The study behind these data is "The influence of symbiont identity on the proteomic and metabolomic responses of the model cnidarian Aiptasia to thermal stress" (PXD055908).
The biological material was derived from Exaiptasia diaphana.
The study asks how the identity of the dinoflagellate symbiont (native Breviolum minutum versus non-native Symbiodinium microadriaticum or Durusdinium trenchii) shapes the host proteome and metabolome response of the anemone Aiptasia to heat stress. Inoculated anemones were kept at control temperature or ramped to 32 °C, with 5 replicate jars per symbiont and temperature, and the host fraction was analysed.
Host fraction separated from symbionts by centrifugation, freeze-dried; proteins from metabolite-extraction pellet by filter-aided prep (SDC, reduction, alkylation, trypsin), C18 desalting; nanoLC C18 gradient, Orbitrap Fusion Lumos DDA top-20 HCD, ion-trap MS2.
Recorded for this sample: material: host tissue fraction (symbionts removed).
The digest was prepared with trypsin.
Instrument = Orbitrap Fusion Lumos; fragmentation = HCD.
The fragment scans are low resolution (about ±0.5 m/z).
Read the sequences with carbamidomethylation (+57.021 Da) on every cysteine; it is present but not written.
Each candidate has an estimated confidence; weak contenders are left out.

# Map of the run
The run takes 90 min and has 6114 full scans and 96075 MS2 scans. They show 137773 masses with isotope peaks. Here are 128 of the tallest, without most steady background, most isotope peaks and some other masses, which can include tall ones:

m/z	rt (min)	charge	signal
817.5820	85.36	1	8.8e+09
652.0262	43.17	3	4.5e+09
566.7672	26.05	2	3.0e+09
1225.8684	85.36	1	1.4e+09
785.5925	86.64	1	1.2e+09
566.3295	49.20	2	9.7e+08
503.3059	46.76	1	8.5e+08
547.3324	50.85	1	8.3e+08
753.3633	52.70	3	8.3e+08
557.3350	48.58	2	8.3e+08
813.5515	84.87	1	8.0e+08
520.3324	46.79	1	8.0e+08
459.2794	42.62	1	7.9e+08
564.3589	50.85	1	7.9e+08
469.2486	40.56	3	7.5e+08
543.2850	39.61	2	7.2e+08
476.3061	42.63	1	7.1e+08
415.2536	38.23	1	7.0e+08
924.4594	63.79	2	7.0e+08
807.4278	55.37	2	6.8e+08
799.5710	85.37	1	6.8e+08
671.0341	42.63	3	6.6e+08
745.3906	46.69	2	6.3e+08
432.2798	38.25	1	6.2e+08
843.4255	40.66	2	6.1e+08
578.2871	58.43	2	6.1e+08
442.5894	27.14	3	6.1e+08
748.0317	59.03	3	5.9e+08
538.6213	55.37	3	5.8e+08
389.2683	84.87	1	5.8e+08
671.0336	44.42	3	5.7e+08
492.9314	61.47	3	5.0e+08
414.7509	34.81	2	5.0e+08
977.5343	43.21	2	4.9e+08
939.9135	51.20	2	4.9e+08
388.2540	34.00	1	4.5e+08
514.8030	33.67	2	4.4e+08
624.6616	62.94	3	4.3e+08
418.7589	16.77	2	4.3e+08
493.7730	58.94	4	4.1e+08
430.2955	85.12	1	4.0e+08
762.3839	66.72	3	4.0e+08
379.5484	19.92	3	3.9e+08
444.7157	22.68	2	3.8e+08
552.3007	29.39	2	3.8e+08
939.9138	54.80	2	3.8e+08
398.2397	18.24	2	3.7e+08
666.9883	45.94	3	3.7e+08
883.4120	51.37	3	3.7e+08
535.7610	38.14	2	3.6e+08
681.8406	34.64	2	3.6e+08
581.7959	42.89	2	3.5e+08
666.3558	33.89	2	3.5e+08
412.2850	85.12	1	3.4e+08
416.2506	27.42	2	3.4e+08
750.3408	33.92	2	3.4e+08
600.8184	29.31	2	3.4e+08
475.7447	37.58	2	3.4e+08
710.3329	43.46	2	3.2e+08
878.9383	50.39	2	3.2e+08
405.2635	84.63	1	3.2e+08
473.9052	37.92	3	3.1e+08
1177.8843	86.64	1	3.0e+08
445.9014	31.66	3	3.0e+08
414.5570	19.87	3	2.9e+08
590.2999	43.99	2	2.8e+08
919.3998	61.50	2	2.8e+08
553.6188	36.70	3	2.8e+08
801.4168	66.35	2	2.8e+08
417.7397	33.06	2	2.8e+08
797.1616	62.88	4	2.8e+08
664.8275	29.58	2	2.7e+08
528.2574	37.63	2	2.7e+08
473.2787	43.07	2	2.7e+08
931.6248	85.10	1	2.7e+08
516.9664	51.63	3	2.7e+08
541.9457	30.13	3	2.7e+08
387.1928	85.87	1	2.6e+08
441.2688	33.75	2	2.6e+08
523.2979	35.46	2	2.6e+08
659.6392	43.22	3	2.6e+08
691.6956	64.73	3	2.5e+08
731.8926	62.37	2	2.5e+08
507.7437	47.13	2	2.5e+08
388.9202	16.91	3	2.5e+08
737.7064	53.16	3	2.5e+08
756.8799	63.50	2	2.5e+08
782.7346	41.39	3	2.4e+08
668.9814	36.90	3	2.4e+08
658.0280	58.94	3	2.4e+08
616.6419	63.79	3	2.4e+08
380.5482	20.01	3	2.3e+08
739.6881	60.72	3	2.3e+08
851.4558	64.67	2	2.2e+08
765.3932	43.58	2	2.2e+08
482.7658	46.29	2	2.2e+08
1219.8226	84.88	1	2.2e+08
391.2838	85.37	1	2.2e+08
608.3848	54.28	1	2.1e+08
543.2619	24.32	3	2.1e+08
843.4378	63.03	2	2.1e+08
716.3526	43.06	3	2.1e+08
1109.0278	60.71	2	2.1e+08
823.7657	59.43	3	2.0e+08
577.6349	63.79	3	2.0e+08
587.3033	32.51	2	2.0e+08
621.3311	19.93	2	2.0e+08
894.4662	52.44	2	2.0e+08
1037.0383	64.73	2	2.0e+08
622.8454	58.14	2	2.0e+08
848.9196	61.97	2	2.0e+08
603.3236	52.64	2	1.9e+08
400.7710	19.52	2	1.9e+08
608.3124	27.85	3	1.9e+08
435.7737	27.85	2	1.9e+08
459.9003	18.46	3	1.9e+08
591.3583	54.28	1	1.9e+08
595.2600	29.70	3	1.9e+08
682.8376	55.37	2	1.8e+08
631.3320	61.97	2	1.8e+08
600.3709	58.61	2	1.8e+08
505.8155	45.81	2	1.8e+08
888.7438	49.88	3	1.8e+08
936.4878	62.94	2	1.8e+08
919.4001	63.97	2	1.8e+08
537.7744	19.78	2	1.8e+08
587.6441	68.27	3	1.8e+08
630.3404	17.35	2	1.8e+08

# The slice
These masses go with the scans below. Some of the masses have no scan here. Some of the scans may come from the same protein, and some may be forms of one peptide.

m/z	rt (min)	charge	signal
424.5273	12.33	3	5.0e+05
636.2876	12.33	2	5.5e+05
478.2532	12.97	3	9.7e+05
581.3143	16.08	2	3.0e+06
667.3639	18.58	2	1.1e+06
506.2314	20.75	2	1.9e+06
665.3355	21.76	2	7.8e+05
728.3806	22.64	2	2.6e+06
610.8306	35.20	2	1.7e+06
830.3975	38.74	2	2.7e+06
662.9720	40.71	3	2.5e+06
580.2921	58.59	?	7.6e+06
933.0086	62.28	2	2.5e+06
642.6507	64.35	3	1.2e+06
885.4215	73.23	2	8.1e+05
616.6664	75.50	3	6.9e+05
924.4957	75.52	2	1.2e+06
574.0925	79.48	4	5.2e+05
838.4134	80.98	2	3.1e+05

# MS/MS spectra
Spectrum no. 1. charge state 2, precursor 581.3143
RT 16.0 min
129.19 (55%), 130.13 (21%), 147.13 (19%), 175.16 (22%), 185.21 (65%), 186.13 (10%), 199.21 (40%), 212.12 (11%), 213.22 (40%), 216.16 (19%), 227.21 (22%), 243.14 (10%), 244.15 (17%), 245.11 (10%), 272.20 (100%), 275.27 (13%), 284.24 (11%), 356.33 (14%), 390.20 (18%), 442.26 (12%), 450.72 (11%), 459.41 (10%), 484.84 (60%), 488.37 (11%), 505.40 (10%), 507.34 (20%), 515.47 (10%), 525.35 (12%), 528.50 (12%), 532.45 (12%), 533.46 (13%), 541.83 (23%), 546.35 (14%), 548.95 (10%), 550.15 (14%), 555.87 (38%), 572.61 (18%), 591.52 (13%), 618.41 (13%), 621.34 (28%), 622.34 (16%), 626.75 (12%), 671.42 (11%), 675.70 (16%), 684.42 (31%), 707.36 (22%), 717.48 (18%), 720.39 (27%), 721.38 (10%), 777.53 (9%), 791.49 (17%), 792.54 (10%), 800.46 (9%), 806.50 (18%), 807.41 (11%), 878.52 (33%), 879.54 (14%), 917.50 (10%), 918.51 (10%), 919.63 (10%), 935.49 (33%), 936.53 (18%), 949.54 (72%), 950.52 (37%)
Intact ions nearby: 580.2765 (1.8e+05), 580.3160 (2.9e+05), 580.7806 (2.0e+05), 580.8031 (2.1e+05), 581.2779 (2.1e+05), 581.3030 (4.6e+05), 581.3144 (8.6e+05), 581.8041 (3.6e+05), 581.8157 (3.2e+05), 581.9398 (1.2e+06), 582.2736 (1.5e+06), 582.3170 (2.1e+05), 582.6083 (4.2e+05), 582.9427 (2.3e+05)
Ions assigned:
y1 175.16
a2 185.21
b2 213.22
b3 284.24
b5 442.26
precursor-H2O 2+ 572.61
y6 621.34
y7 720.39
y7 isotope 721.38
y8 791.49
y8 isotope 792.54
y9 878.52
y9 isotope 879.54
y10 949.54
y10 isotope 950.52
Likeliest peptide: VIASAVANSSSR
Confidence: 99%
Could also be: none in contention

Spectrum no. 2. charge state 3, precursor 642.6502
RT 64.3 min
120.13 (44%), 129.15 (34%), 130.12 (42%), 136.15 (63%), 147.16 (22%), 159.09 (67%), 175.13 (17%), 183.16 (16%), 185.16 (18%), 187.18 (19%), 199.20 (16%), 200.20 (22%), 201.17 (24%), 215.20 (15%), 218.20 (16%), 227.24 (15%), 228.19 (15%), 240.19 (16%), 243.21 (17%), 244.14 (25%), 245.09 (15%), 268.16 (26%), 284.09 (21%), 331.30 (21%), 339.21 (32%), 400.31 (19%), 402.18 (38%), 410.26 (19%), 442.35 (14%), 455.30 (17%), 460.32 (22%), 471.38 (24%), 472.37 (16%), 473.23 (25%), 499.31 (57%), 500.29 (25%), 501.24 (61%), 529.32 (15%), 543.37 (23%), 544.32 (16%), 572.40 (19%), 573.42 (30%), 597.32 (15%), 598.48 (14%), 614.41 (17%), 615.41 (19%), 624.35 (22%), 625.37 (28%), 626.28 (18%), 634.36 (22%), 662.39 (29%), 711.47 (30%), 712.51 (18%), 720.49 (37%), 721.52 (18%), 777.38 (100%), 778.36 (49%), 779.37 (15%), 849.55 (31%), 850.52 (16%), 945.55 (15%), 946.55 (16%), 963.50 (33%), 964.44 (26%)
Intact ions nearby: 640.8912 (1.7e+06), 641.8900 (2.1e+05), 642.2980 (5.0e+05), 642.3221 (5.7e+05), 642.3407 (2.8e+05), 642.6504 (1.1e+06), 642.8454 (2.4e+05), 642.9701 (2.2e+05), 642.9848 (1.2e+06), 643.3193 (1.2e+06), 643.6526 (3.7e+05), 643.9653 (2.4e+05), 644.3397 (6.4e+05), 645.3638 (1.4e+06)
Ions assigned:
Imm-F 120.13
a1 or y1-H2O 129.15
y1-NH3 130.12
Imm-Y 136.15
y1 147.16
Imm-W 159.09
y2-H2O 200.20
y2 218.20
b2-H2O 268.16
y3 331.30
b3 400.31
y4-H2O 442.35
y4 460.32
b7-H2O 2+ or y8-H2O 2+ 473.23
b4 499.31
b4 isotope 500.29
y5 573.42
a5 634.36
b5 662.39
y6 720.49
y6 isotope 721.52
b6 777.38
b6 isotope 778.36
y7 849.55
y7 isotope 850.52
b7 or y8 963.50
Likeliest peptide: RENVYDWNEFLELAK
Confidence: 99%
Could also be: none in contention

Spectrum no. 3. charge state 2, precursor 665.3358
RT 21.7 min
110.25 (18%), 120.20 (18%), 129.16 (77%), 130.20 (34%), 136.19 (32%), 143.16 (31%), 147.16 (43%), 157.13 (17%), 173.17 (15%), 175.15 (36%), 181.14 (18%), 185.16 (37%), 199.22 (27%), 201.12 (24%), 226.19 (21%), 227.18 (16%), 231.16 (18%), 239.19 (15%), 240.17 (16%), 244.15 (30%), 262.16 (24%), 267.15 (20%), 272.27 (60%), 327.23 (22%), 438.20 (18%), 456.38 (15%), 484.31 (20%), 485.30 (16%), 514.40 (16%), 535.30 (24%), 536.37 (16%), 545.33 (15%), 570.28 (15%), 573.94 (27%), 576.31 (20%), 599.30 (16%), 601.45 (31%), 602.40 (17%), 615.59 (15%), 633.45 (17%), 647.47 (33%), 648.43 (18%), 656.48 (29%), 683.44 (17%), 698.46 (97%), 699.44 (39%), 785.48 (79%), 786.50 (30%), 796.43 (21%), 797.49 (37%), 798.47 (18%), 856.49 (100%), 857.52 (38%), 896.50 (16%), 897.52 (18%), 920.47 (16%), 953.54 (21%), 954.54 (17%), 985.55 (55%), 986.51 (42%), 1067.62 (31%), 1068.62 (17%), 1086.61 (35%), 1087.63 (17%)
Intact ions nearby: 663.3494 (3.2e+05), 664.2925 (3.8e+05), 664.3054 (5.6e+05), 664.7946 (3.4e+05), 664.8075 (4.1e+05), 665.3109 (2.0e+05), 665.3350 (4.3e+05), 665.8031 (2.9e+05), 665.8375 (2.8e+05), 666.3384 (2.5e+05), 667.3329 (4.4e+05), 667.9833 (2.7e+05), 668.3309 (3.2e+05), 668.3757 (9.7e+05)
Ions assigned:
b2 143.16
y1-H2O 157.13
y1 175.15
b3-H2O 226.19
b3 244.15
y2 272.27
b4-H2O 327.23
y4 514.40
b6 545.33
y5 601.45
precursor-H2O 2+ 656.48
y6 698.46
y6 isotope 699.44
y7 785.48
y7 isotope 786.50
y8 856.49
y8 isotope 857.52
y9 985.55
y9 isotope 986.51
y10 1086.61
y10 isotope 1087.63
Likeliest peptide: AATTEASPSLEPR
Confidence: 99%
Could also be: none in contention

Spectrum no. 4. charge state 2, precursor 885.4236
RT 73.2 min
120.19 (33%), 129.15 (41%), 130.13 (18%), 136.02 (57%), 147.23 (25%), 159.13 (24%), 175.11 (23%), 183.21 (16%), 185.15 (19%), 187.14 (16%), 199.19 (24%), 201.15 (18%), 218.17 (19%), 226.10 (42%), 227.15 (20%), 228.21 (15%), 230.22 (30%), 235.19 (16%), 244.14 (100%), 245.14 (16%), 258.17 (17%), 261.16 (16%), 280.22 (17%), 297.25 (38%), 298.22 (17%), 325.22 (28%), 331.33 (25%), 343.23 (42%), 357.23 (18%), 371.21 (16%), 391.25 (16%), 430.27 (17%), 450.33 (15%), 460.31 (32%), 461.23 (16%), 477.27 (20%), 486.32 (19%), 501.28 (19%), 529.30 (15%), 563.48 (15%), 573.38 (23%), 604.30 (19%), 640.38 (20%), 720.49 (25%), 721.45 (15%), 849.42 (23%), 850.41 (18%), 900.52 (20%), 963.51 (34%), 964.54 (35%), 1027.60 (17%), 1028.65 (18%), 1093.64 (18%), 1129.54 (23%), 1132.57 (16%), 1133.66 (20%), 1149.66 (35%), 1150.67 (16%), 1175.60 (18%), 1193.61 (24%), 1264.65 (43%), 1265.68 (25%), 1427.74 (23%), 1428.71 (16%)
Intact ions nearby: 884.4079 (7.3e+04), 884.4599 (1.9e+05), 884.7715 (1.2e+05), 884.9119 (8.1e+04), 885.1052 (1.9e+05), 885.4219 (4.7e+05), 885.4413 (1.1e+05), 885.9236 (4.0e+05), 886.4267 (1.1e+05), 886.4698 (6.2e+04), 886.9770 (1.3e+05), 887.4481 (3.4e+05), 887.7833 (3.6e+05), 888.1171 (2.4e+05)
Against scan 2, the neutral mass is about 156.10 Da lighter. Recurring here: that scan's y1, y2, y3, y4, y5, y6 and y7. Shifted by that mass: that scan's b3 to 244.14 (b2 here), b4 to 343.23 (b3 here).
Ions assigned:
Imm-F 120.19
y1-H2O 129.15
Imm-Y 136.02
y1 147.23
Imm-W 159.13
y2-NH3 201.15
y2 218.17
b2-H2O 226.10
b2 244.14
b3-H2O 325.22
y3 331.33
b3 343.23
y4 460.31
y5 573.38
b5-NH3 604.30
y6 720.49
y7 849.42
y8 963.51
y9 1149.66
y9 isotope 1150.67
y10 1264.65
y10 isotope 1265.68
y11 1427.74
y11 isotope 1428.71
Likeliest peptide: ENVYDWNEFLELAK
Confidence: 99%
Could also be: none in contention

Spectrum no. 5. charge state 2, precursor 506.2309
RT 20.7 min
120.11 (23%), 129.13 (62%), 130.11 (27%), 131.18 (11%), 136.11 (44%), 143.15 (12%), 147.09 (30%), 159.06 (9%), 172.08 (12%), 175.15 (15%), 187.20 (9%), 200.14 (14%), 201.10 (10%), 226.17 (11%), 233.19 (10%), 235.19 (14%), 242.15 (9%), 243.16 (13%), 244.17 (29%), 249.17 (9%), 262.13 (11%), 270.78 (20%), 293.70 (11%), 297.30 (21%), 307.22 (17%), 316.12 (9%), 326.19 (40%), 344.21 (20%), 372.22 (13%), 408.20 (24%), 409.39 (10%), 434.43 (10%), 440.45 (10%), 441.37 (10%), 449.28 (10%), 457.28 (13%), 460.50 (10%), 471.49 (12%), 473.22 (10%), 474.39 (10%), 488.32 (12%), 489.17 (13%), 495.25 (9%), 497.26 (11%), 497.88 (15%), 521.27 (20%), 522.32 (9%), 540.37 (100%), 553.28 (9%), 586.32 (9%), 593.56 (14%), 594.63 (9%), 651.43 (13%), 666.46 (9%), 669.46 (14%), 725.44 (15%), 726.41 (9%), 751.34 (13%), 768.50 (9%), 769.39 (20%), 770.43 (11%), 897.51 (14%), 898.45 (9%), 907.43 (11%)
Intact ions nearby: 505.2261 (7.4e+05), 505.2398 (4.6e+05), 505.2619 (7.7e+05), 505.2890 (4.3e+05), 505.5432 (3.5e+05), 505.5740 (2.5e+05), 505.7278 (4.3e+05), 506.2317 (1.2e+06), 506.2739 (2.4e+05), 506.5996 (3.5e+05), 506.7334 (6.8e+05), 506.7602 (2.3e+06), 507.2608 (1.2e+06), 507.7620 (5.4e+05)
Ions assigned:
Imm-F 120.11
y1-H2O 129.13
y1 147.09
b2 172.08
y2 307.22
b4-H2O 326.19
b4 344.21
y3 408.20
y8 2+ 449.28
b5-H2O 473.22
precursor-H2O 2+ 497.26
y4 521.27
y4 isotope 522.32
b6-H2O 586.32
y6 725.44
y6 isotope 726.41
y8 897.51
y8 isotope 898.45
Likeliest peptide: NGDGFITCK
Confidence: 99%
Could also be: none in contention

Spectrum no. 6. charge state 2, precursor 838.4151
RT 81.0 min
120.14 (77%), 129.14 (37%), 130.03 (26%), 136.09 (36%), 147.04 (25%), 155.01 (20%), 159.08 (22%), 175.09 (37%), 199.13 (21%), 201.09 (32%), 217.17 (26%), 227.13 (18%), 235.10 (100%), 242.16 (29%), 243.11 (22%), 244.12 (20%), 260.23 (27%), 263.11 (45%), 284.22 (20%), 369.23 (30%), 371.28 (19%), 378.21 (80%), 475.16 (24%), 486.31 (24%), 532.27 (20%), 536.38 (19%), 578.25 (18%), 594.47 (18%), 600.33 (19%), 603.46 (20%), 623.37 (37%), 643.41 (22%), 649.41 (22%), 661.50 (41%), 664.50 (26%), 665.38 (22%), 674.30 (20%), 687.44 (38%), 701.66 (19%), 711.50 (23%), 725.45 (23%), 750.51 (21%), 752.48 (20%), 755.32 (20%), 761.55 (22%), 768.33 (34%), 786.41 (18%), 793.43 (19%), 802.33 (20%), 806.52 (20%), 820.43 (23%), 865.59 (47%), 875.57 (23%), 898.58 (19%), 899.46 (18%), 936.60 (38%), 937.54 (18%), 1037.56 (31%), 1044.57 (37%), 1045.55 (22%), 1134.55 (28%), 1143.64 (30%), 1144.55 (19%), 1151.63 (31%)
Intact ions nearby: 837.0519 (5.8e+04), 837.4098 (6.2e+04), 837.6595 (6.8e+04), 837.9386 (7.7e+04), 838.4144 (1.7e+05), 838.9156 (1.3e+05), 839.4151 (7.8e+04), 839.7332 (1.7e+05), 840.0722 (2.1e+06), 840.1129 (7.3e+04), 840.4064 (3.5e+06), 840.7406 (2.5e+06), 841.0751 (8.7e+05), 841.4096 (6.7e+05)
Ions assigned:
Imm-F 120.14
y1-H2O 129.14
Imm-Y 136.09
y1 147.04
a2 235.10
y2-H2O 242.16
y2 260.23
b2 263.11
b3 378.21
y4 536.38
y5 623.37
y6 752.48
y7 865.59
y8 936.60
y8 isotope 937.54
y9 1037.56
y10 1151.63
Likeliest peptide: DFDFNTALESYILK
Confidence: 99%
Could also be: none in contention

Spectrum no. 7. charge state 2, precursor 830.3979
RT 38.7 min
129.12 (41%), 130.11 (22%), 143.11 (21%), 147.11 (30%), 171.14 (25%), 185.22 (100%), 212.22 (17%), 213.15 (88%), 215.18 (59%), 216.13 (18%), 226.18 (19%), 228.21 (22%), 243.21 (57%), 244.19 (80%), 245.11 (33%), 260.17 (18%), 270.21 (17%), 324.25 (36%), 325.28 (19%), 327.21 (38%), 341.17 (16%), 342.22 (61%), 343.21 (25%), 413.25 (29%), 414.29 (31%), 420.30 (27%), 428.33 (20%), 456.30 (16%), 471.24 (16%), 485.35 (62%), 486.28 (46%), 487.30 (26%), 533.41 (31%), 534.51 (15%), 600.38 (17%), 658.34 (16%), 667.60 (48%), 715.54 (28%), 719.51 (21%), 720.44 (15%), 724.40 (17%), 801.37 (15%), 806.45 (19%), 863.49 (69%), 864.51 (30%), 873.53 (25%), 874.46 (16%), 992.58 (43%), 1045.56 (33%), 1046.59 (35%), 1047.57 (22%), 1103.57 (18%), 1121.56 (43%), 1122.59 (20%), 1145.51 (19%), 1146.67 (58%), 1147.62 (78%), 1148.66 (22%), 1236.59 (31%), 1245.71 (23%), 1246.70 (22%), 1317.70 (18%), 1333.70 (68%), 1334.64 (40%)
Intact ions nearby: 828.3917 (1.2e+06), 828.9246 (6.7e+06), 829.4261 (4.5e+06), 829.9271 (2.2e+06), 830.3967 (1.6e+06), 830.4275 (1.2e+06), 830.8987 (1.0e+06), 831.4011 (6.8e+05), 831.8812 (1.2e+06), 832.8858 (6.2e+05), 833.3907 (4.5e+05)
Ions assigned:
y1-H2O 129.12
y1 147.11
a2 185.22
b2 213.15
y2-NH3 243.21
y2 260.17
b3 327.21
y3 420.30
y4 533.41
y12-H2O 2+ 658.34
y12 2+ 667.60
y13-H2O 2+ 715.54
y6 719.51
y13 2+ 724.40
y7 806.45
y8 863.49
y8 isotope 864.51
y9 992.58
y10-H2O 1103.57
y10 1121.56
y10 isotope 1122.59
y11 1236.59
y12 1333.70
y12 isotope 1334.64
Likeliest peptide: VINPDEEGSGELCIK
Confidence: 99%
Could also be: none in contention

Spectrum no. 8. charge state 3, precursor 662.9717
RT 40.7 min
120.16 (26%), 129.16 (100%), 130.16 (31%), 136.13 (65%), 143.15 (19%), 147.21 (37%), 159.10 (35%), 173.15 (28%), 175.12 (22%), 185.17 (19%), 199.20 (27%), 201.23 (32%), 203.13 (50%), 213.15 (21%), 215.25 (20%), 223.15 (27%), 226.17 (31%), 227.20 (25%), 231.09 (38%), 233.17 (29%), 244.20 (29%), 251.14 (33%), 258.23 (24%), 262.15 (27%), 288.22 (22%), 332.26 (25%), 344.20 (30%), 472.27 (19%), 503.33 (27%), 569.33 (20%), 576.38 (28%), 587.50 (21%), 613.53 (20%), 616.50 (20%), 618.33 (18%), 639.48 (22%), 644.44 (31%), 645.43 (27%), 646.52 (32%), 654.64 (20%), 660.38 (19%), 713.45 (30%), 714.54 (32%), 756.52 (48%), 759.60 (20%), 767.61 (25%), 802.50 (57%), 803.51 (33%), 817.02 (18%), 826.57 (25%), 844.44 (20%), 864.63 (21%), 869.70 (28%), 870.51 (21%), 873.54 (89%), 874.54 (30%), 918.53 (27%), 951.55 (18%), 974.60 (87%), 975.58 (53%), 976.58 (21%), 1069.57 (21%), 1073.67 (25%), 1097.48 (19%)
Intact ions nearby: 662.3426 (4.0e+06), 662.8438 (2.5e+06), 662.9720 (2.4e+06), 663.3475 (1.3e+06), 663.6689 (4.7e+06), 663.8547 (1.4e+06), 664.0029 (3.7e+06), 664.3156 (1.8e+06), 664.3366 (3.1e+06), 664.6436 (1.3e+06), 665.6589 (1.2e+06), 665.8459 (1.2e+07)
Ions assigned:
y1-H2O 129.16
y1 147.21
Imm-W 159.10
a2 203.13
b2-H2O 213.15
b2 231.09
a3 332.26
y5-NH3 472.27
y6 576.38
y7 713.45
y13 2+ 714.54
y8 826.57
b8 918.53
y10 1069.57
Likeliest peptide: TEESLDNEGWLHSGDVAK
Confidence: 99%
Could also be: none in contention

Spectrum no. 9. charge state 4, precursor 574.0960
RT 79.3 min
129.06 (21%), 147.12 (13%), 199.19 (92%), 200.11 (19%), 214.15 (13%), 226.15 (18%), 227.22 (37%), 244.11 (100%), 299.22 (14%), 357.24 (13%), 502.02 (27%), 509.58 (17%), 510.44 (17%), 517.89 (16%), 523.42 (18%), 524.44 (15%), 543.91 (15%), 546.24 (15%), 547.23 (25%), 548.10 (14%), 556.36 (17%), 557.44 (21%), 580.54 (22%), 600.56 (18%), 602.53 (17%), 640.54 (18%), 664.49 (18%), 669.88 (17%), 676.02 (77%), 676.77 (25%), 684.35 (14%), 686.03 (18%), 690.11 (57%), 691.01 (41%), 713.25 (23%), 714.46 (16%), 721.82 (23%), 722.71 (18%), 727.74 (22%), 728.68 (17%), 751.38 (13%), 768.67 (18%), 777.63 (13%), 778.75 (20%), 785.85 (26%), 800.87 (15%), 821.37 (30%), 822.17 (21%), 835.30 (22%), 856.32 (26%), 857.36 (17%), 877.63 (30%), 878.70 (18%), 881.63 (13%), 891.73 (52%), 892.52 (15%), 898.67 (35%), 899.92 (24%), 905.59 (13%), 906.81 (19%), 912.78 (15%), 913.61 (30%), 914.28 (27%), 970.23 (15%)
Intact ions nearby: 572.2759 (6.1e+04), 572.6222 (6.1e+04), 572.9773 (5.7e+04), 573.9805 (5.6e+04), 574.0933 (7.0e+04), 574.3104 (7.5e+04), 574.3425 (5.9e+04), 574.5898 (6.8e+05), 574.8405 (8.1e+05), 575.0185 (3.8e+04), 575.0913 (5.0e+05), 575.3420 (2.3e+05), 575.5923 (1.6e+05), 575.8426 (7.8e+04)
Ions assigned:
y1-H2O 129.06
y1 147.12
a2 199.19
b2 227.22
y4 2+ 244.11
y5 600.56
y13 2+ 751.38
Likeliest peptide: LLLNQLPQLNATFNINILIK
Confidence: 65%
Could also be: none of these, probability 35%

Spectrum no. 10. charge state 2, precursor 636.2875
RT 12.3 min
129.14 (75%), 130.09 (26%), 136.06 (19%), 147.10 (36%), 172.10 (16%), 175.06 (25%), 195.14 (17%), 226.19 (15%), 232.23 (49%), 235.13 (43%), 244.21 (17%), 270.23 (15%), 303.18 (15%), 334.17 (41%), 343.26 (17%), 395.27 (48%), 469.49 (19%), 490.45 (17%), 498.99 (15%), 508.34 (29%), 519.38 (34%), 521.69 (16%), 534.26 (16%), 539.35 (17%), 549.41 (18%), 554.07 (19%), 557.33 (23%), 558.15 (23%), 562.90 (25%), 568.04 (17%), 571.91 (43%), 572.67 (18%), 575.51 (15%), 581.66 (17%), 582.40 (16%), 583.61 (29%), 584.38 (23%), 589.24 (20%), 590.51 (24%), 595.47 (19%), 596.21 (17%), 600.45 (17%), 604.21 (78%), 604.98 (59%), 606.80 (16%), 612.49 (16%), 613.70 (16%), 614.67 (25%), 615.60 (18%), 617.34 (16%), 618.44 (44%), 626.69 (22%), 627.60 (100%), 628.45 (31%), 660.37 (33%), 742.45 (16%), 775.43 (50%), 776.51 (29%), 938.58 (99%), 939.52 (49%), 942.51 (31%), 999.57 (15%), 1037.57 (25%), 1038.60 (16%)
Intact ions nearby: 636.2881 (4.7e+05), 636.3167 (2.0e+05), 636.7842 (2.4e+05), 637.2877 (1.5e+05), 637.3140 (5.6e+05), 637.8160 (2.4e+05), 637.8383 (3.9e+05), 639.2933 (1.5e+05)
Ions assigned:
Imm-Y 136.06
y1 175.06
y2 232.23
b2 235.13
b3 334.17
y9 2+ 519.38
b10 2+ 549.41
y10 2+ 562.90
y5 589.24
precursor-H2O 2+ 627.60
y6 660.37
y7 775.43
y7 isotope 776.51
y8 938.58
y8 isotope 939.52
y9 1037.57
y9 isotope 1038.60
Likeliest peptide: M[Oxidation]SVYDANKDGR
Confidence: 99%
Could also be: none in contention

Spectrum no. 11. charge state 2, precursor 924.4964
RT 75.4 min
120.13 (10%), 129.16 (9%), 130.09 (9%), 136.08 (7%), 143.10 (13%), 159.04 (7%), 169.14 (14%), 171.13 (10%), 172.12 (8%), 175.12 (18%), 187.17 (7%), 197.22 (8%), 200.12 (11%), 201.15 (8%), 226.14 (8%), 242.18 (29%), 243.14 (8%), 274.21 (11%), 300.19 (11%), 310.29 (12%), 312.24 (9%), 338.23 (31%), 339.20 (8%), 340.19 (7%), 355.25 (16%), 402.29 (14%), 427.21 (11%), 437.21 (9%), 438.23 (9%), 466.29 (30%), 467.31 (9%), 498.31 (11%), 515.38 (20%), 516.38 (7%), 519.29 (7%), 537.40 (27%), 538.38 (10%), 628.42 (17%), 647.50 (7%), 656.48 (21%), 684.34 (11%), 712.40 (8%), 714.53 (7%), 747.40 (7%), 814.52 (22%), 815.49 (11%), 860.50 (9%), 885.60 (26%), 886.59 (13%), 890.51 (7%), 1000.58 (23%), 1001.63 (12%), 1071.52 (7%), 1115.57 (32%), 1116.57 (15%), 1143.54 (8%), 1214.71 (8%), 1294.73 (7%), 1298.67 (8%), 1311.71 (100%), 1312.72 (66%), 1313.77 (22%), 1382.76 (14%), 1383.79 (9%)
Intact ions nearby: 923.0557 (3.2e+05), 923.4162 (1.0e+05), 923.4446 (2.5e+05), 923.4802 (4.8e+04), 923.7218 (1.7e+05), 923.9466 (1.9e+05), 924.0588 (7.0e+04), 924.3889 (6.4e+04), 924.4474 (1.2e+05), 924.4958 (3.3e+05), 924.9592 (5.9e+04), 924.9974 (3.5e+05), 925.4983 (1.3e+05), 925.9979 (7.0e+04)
Ions assigned:
y1 175.12
a2 197.22
y2 274.21
a3 310.29
b3 338.23
y3 402.29
a4 438.23
b4 466.29
b4 isotope 467.31
y4-NH3 498.31
y4 515.38
y4 isotope 516.38
b5-H2O 519.29
b5 537.40
b5 isotope 538.38
y5 628.42
y12-H2O 2+ 647.50
y12 2+ 656.48
y7 814.52
y7 isotope 815.49
y8 885.60
y8 isotope 886.59
y9 1000.58
y9 isotope 1001.63
y10 1115.57
y10 isotope 1116.57
y11 1214.71
y12-NH3 1294.73
y12 1311.71
y12 isotope 1312.72
y13 1382.76
y13 isotope 1383.79
Likeliest peptide: [Gln->pyro-Glu]-QLIQAPVDDAGEILQVR
Confidence: 99%
Could also be: none in contention

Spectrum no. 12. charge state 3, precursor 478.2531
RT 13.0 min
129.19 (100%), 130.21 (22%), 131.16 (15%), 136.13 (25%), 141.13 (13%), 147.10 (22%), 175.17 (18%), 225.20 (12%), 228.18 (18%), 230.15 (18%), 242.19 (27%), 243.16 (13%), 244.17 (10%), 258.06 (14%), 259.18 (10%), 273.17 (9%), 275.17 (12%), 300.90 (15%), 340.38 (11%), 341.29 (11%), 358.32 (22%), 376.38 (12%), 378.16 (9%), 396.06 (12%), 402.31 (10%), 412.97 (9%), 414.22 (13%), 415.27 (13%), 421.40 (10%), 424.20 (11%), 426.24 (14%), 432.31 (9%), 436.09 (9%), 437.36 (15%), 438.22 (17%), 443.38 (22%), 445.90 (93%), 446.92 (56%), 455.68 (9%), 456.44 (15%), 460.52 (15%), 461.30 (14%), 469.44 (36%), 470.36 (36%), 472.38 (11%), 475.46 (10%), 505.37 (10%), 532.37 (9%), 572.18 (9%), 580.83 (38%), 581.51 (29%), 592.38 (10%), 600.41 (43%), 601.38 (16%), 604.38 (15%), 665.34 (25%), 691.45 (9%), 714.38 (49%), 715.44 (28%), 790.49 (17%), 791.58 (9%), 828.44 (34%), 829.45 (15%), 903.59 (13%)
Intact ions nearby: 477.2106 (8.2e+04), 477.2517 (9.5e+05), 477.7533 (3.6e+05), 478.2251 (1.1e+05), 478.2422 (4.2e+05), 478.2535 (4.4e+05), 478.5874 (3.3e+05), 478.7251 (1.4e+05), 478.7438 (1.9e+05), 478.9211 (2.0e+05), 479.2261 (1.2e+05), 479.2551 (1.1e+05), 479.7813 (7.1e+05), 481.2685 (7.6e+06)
Ions assigned: none
Likeliest peptide: unassigned

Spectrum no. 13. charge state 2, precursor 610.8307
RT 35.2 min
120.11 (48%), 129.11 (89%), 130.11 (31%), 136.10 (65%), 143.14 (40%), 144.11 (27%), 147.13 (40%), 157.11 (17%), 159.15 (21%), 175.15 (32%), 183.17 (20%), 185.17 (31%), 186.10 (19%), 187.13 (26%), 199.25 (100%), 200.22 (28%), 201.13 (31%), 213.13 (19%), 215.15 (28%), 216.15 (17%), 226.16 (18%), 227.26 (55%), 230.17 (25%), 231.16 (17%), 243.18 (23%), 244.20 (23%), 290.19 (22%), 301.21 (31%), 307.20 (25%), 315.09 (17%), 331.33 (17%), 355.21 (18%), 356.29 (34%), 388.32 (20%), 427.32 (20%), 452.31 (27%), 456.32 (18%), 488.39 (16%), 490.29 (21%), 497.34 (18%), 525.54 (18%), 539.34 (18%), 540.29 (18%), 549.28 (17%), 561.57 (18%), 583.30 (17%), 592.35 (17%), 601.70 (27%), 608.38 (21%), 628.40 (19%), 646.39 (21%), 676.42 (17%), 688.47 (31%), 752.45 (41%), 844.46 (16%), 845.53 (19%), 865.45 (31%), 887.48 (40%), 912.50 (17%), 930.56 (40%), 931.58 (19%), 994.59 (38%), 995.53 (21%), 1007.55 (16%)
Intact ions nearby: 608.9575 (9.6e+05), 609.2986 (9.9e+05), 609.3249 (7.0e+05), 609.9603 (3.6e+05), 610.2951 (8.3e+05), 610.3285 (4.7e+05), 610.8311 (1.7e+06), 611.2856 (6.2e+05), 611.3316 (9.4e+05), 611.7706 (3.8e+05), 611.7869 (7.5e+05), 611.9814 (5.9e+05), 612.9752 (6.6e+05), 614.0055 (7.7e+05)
Ions assigned:
y1-H2O 129.11
y1 147.13
a2 199.25
b2 227.26
b3 356.29
y4 452.31
y6 608.38
y8 752.45
y9 865.45
y10 994.59
y10 isotope 995.53
Likeliest peptide: LIELGSGVTGM[Oxidation]K
Confidence: 95%
Could also be: none in contention

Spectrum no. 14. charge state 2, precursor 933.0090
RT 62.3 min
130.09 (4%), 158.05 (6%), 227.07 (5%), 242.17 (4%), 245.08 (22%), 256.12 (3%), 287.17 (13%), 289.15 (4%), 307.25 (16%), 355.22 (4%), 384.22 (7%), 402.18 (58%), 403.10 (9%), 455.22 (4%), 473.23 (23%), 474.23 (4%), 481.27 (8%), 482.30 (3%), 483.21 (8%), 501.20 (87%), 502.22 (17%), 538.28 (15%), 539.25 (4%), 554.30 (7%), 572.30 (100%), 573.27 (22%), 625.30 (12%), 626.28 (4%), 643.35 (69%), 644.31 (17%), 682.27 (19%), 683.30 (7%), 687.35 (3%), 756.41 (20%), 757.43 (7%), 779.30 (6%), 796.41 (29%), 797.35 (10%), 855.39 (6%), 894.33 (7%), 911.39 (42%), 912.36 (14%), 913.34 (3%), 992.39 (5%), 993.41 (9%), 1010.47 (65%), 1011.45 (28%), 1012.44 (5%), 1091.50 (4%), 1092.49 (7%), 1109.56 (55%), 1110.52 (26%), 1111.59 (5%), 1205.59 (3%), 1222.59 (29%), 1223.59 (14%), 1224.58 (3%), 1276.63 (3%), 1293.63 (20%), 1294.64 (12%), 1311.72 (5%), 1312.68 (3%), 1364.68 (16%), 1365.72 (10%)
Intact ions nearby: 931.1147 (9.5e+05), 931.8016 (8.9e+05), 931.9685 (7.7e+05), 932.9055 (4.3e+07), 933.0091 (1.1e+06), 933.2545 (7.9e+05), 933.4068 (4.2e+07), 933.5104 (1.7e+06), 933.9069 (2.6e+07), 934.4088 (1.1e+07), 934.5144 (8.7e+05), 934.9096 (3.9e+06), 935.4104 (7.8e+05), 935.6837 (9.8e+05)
Against scan 11, this peptide measures about 17.03 Da heavier. The peaks in common include scan 11's y3 and y12. Shifted by that mass: scan 11's b3 to 355.22, b4 to 483.21, b5 to 554.30.
Ions assigned:
y1-NH3 158.05
b2 242.17
y2-H2O 256.12
b3 355.22
y3-H2O 384.22
y3 402.18
y3 isotope 403.10
a4 455.22
b4 483.21
y9 2+ 501.20
b5 554.30
y7-H2O 796.41
y7-H2O isotope 797.35
b11-NH3 1091.50
y12-H2O 1293.63
y12-H2O isotope 1294.64
y12 1311.72
y12 isotope 1312.68
y13-H2O 1364.68
y13-H2O isotope 1365.72
Likeliest peptide: QLIQAPVDDAGEILQVR
Confidence: 55%
Could also be: none of these, probability 45%

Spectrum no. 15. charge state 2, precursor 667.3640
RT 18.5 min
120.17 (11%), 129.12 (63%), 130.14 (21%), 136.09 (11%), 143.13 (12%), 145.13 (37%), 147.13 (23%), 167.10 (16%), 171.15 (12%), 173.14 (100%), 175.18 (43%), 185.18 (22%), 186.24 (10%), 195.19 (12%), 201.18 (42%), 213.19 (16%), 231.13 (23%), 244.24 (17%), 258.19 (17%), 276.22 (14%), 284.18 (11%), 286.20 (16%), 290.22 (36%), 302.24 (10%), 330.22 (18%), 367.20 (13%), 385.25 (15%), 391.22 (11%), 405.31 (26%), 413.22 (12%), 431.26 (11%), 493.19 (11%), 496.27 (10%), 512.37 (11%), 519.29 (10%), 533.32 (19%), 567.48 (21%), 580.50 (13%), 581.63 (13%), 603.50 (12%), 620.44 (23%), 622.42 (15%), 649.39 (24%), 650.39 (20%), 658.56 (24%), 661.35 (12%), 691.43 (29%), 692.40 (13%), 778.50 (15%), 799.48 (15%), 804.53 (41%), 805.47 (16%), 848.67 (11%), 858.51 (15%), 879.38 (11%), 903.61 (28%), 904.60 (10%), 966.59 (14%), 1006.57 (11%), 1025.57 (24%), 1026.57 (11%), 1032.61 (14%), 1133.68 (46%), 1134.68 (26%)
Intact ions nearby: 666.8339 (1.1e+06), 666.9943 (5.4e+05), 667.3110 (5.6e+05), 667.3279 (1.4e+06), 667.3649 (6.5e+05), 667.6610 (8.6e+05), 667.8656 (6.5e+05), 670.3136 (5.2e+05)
Ions assigned:
y1-H2O 129.12
y1 147.13
a2 173.14
b2 201.18
y2-H2O 258.19
y2 276.22
b3-H2O 284.18
b3 302.24
y3 391.22
b4-H2O 413.22
b4 431.26
b5-H2O 512.37
y4 519.29
y10 2+ 567.48
y5 620.44
precursor-H2O 2+ 658.56
y6 691.43
y6 isotope 692.40
y7 804.53
y7 isotope 805.47
y8 903.61
y8 isotope 904.60
y9 1032.61
y10 1133.68
y10 isotope 1134.68
Likeliest peptide: TVTEVLATKDEK
Confidence: 99%
Could also be: none in contention

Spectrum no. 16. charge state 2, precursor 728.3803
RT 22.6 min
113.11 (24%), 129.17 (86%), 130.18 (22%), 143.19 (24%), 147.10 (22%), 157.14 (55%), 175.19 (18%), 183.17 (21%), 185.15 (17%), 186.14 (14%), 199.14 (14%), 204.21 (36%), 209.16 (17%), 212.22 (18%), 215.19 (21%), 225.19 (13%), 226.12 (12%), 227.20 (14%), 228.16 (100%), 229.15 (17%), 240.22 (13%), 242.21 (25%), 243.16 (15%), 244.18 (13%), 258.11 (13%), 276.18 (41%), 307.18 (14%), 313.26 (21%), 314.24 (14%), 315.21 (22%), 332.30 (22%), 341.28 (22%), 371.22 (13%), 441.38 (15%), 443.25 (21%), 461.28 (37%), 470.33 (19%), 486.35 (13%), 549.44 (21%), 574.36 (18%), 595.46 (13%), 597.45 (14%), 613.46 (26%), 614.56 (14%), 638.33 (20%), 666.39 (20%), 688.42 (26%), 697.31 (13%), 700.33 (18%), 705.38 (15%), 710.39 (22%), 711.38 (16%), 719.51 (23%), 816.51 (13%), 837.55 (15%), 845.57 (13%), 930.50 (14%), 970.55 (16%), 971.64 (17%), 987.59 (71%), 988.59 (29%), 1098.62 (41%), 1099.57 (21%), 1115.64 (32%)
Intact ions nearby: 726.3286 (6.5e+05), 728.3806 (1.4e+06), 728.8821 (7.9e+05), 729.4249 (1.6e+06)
Ions assigned:
a2 129.17
y1 147.10
b2 157.14
y2 204.21
b3 228.16
a4 313.26
y3-NH3 315.21
y3 332.30
b4 341.28
a5 441.38
y4-H2O 443.25
y4 461.28
y5 574.36
y6 688.42
precursor-H2O 2+ 719.51
y7 816.51
y8 930.50
y9-NH3 970.55
y9 987.59
y9 isotope 988.59
y10-NH3 1098.62
y10-NH3 isotope 1099.57
y10 1115.64
Likeliest peptide: GVALQGNQNIEQGK
Confidence: 99%
Could also be: none in contention

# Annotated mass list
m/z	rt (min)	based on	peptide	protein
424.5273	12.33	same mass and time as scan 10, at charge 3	M[Oxidation]SVYDANKDGR	EF-hand domain-containing protein (A0A913XLD1)
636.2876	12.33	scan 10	M[Oxidation]SVYDANKDGR	EF-hand domain-containing protein (A0A913XLD1)
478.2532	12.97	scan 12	unassigned	-
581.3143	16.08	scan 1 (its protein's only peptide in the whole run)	VIASAVANSSSR	Peptidase M24 domain-containing protein (A0A913WWG4) (rests on one peptide)
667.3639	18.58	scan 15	TVTEVLATKDEK	long-chain-fatty-acid--CoA ligase (A0A913Y8W1)
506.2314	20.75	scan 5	NGDGFITCK	EF-hand domain-containing protein (A0A913XLD1)
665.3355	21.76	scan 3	AATTEASPSLEPR	long-chain-fatty-acid--CoA ligase (A0A913Y8W1)
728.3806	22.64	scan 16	GVALQGNQNIEQGK	long-chain-fatty-acid--CoA ligase (A0A913Y8W1)
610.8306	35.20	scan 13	LIELGSGVTGM[Oxidation]K	long-chain-fatty-acid--CoA ligase (A0A913Y8W1)
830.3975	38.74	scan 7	VINPDEEGSGELCIK	long-chain-fatty-acid--CoA ligase (A0A913Y8W1)
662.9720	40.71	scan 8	TEESLDNEGWLHSGDVAK	long-chain-fatty-acid--CoA ligase (A0A913Y8W1)
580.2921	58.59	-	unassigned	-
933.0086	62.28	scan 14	QLIQAPVDDAGEILQVR (uncertain)	Protein transport protein SEC23 (A0A913WVR7), if the peptide is right
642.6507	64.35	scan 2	RENVYDWNEFLELAK	long-chain-fatty-acid--CoA ligase (A0A913Y8W1)
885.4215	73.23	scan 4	ENVYDWNEFLELAK	long-chain-fatty-acid--CoA ligase (A0A913Y8W1)
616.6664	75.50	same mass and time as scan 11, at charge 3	[Gln->pyro-Glu]-QLIQAPVDDAGEILQVR	Protein transport protein SEC23 (A0A913WVR7)
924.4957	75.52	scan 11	[Gln->pyro-Glu]-QLIQAPVDDAGEILQVR	Protein transport protein SEC23 (A0A913WVR7)
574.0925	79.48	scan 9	LLLNQLPQLNATFNINILIK (uncertain)	Uncharacterized protein (A0A913WPN2), if the peptide is right
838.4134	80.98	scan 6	DFDFNTALESYILK	Uncharacterized protein (A0A913WPN2)

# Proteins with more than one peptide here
- Scans 2, 3, 4, 7, 8, 13, 15 and 16: 8 peptides of long-chain-fatty-acid--CoA ligase (A0A913Y8W1). These scans cover residues 69-81, 259-273, 400-411, 420-433, 521-535, 550-567 and 659-670 of its 735 residues.
- Scans 5 and 10: 2 peptides of EF-hand domain-containing protein (A0A913XLD1). These scans cover residues 84-94 and 123-131 of its 144 residues.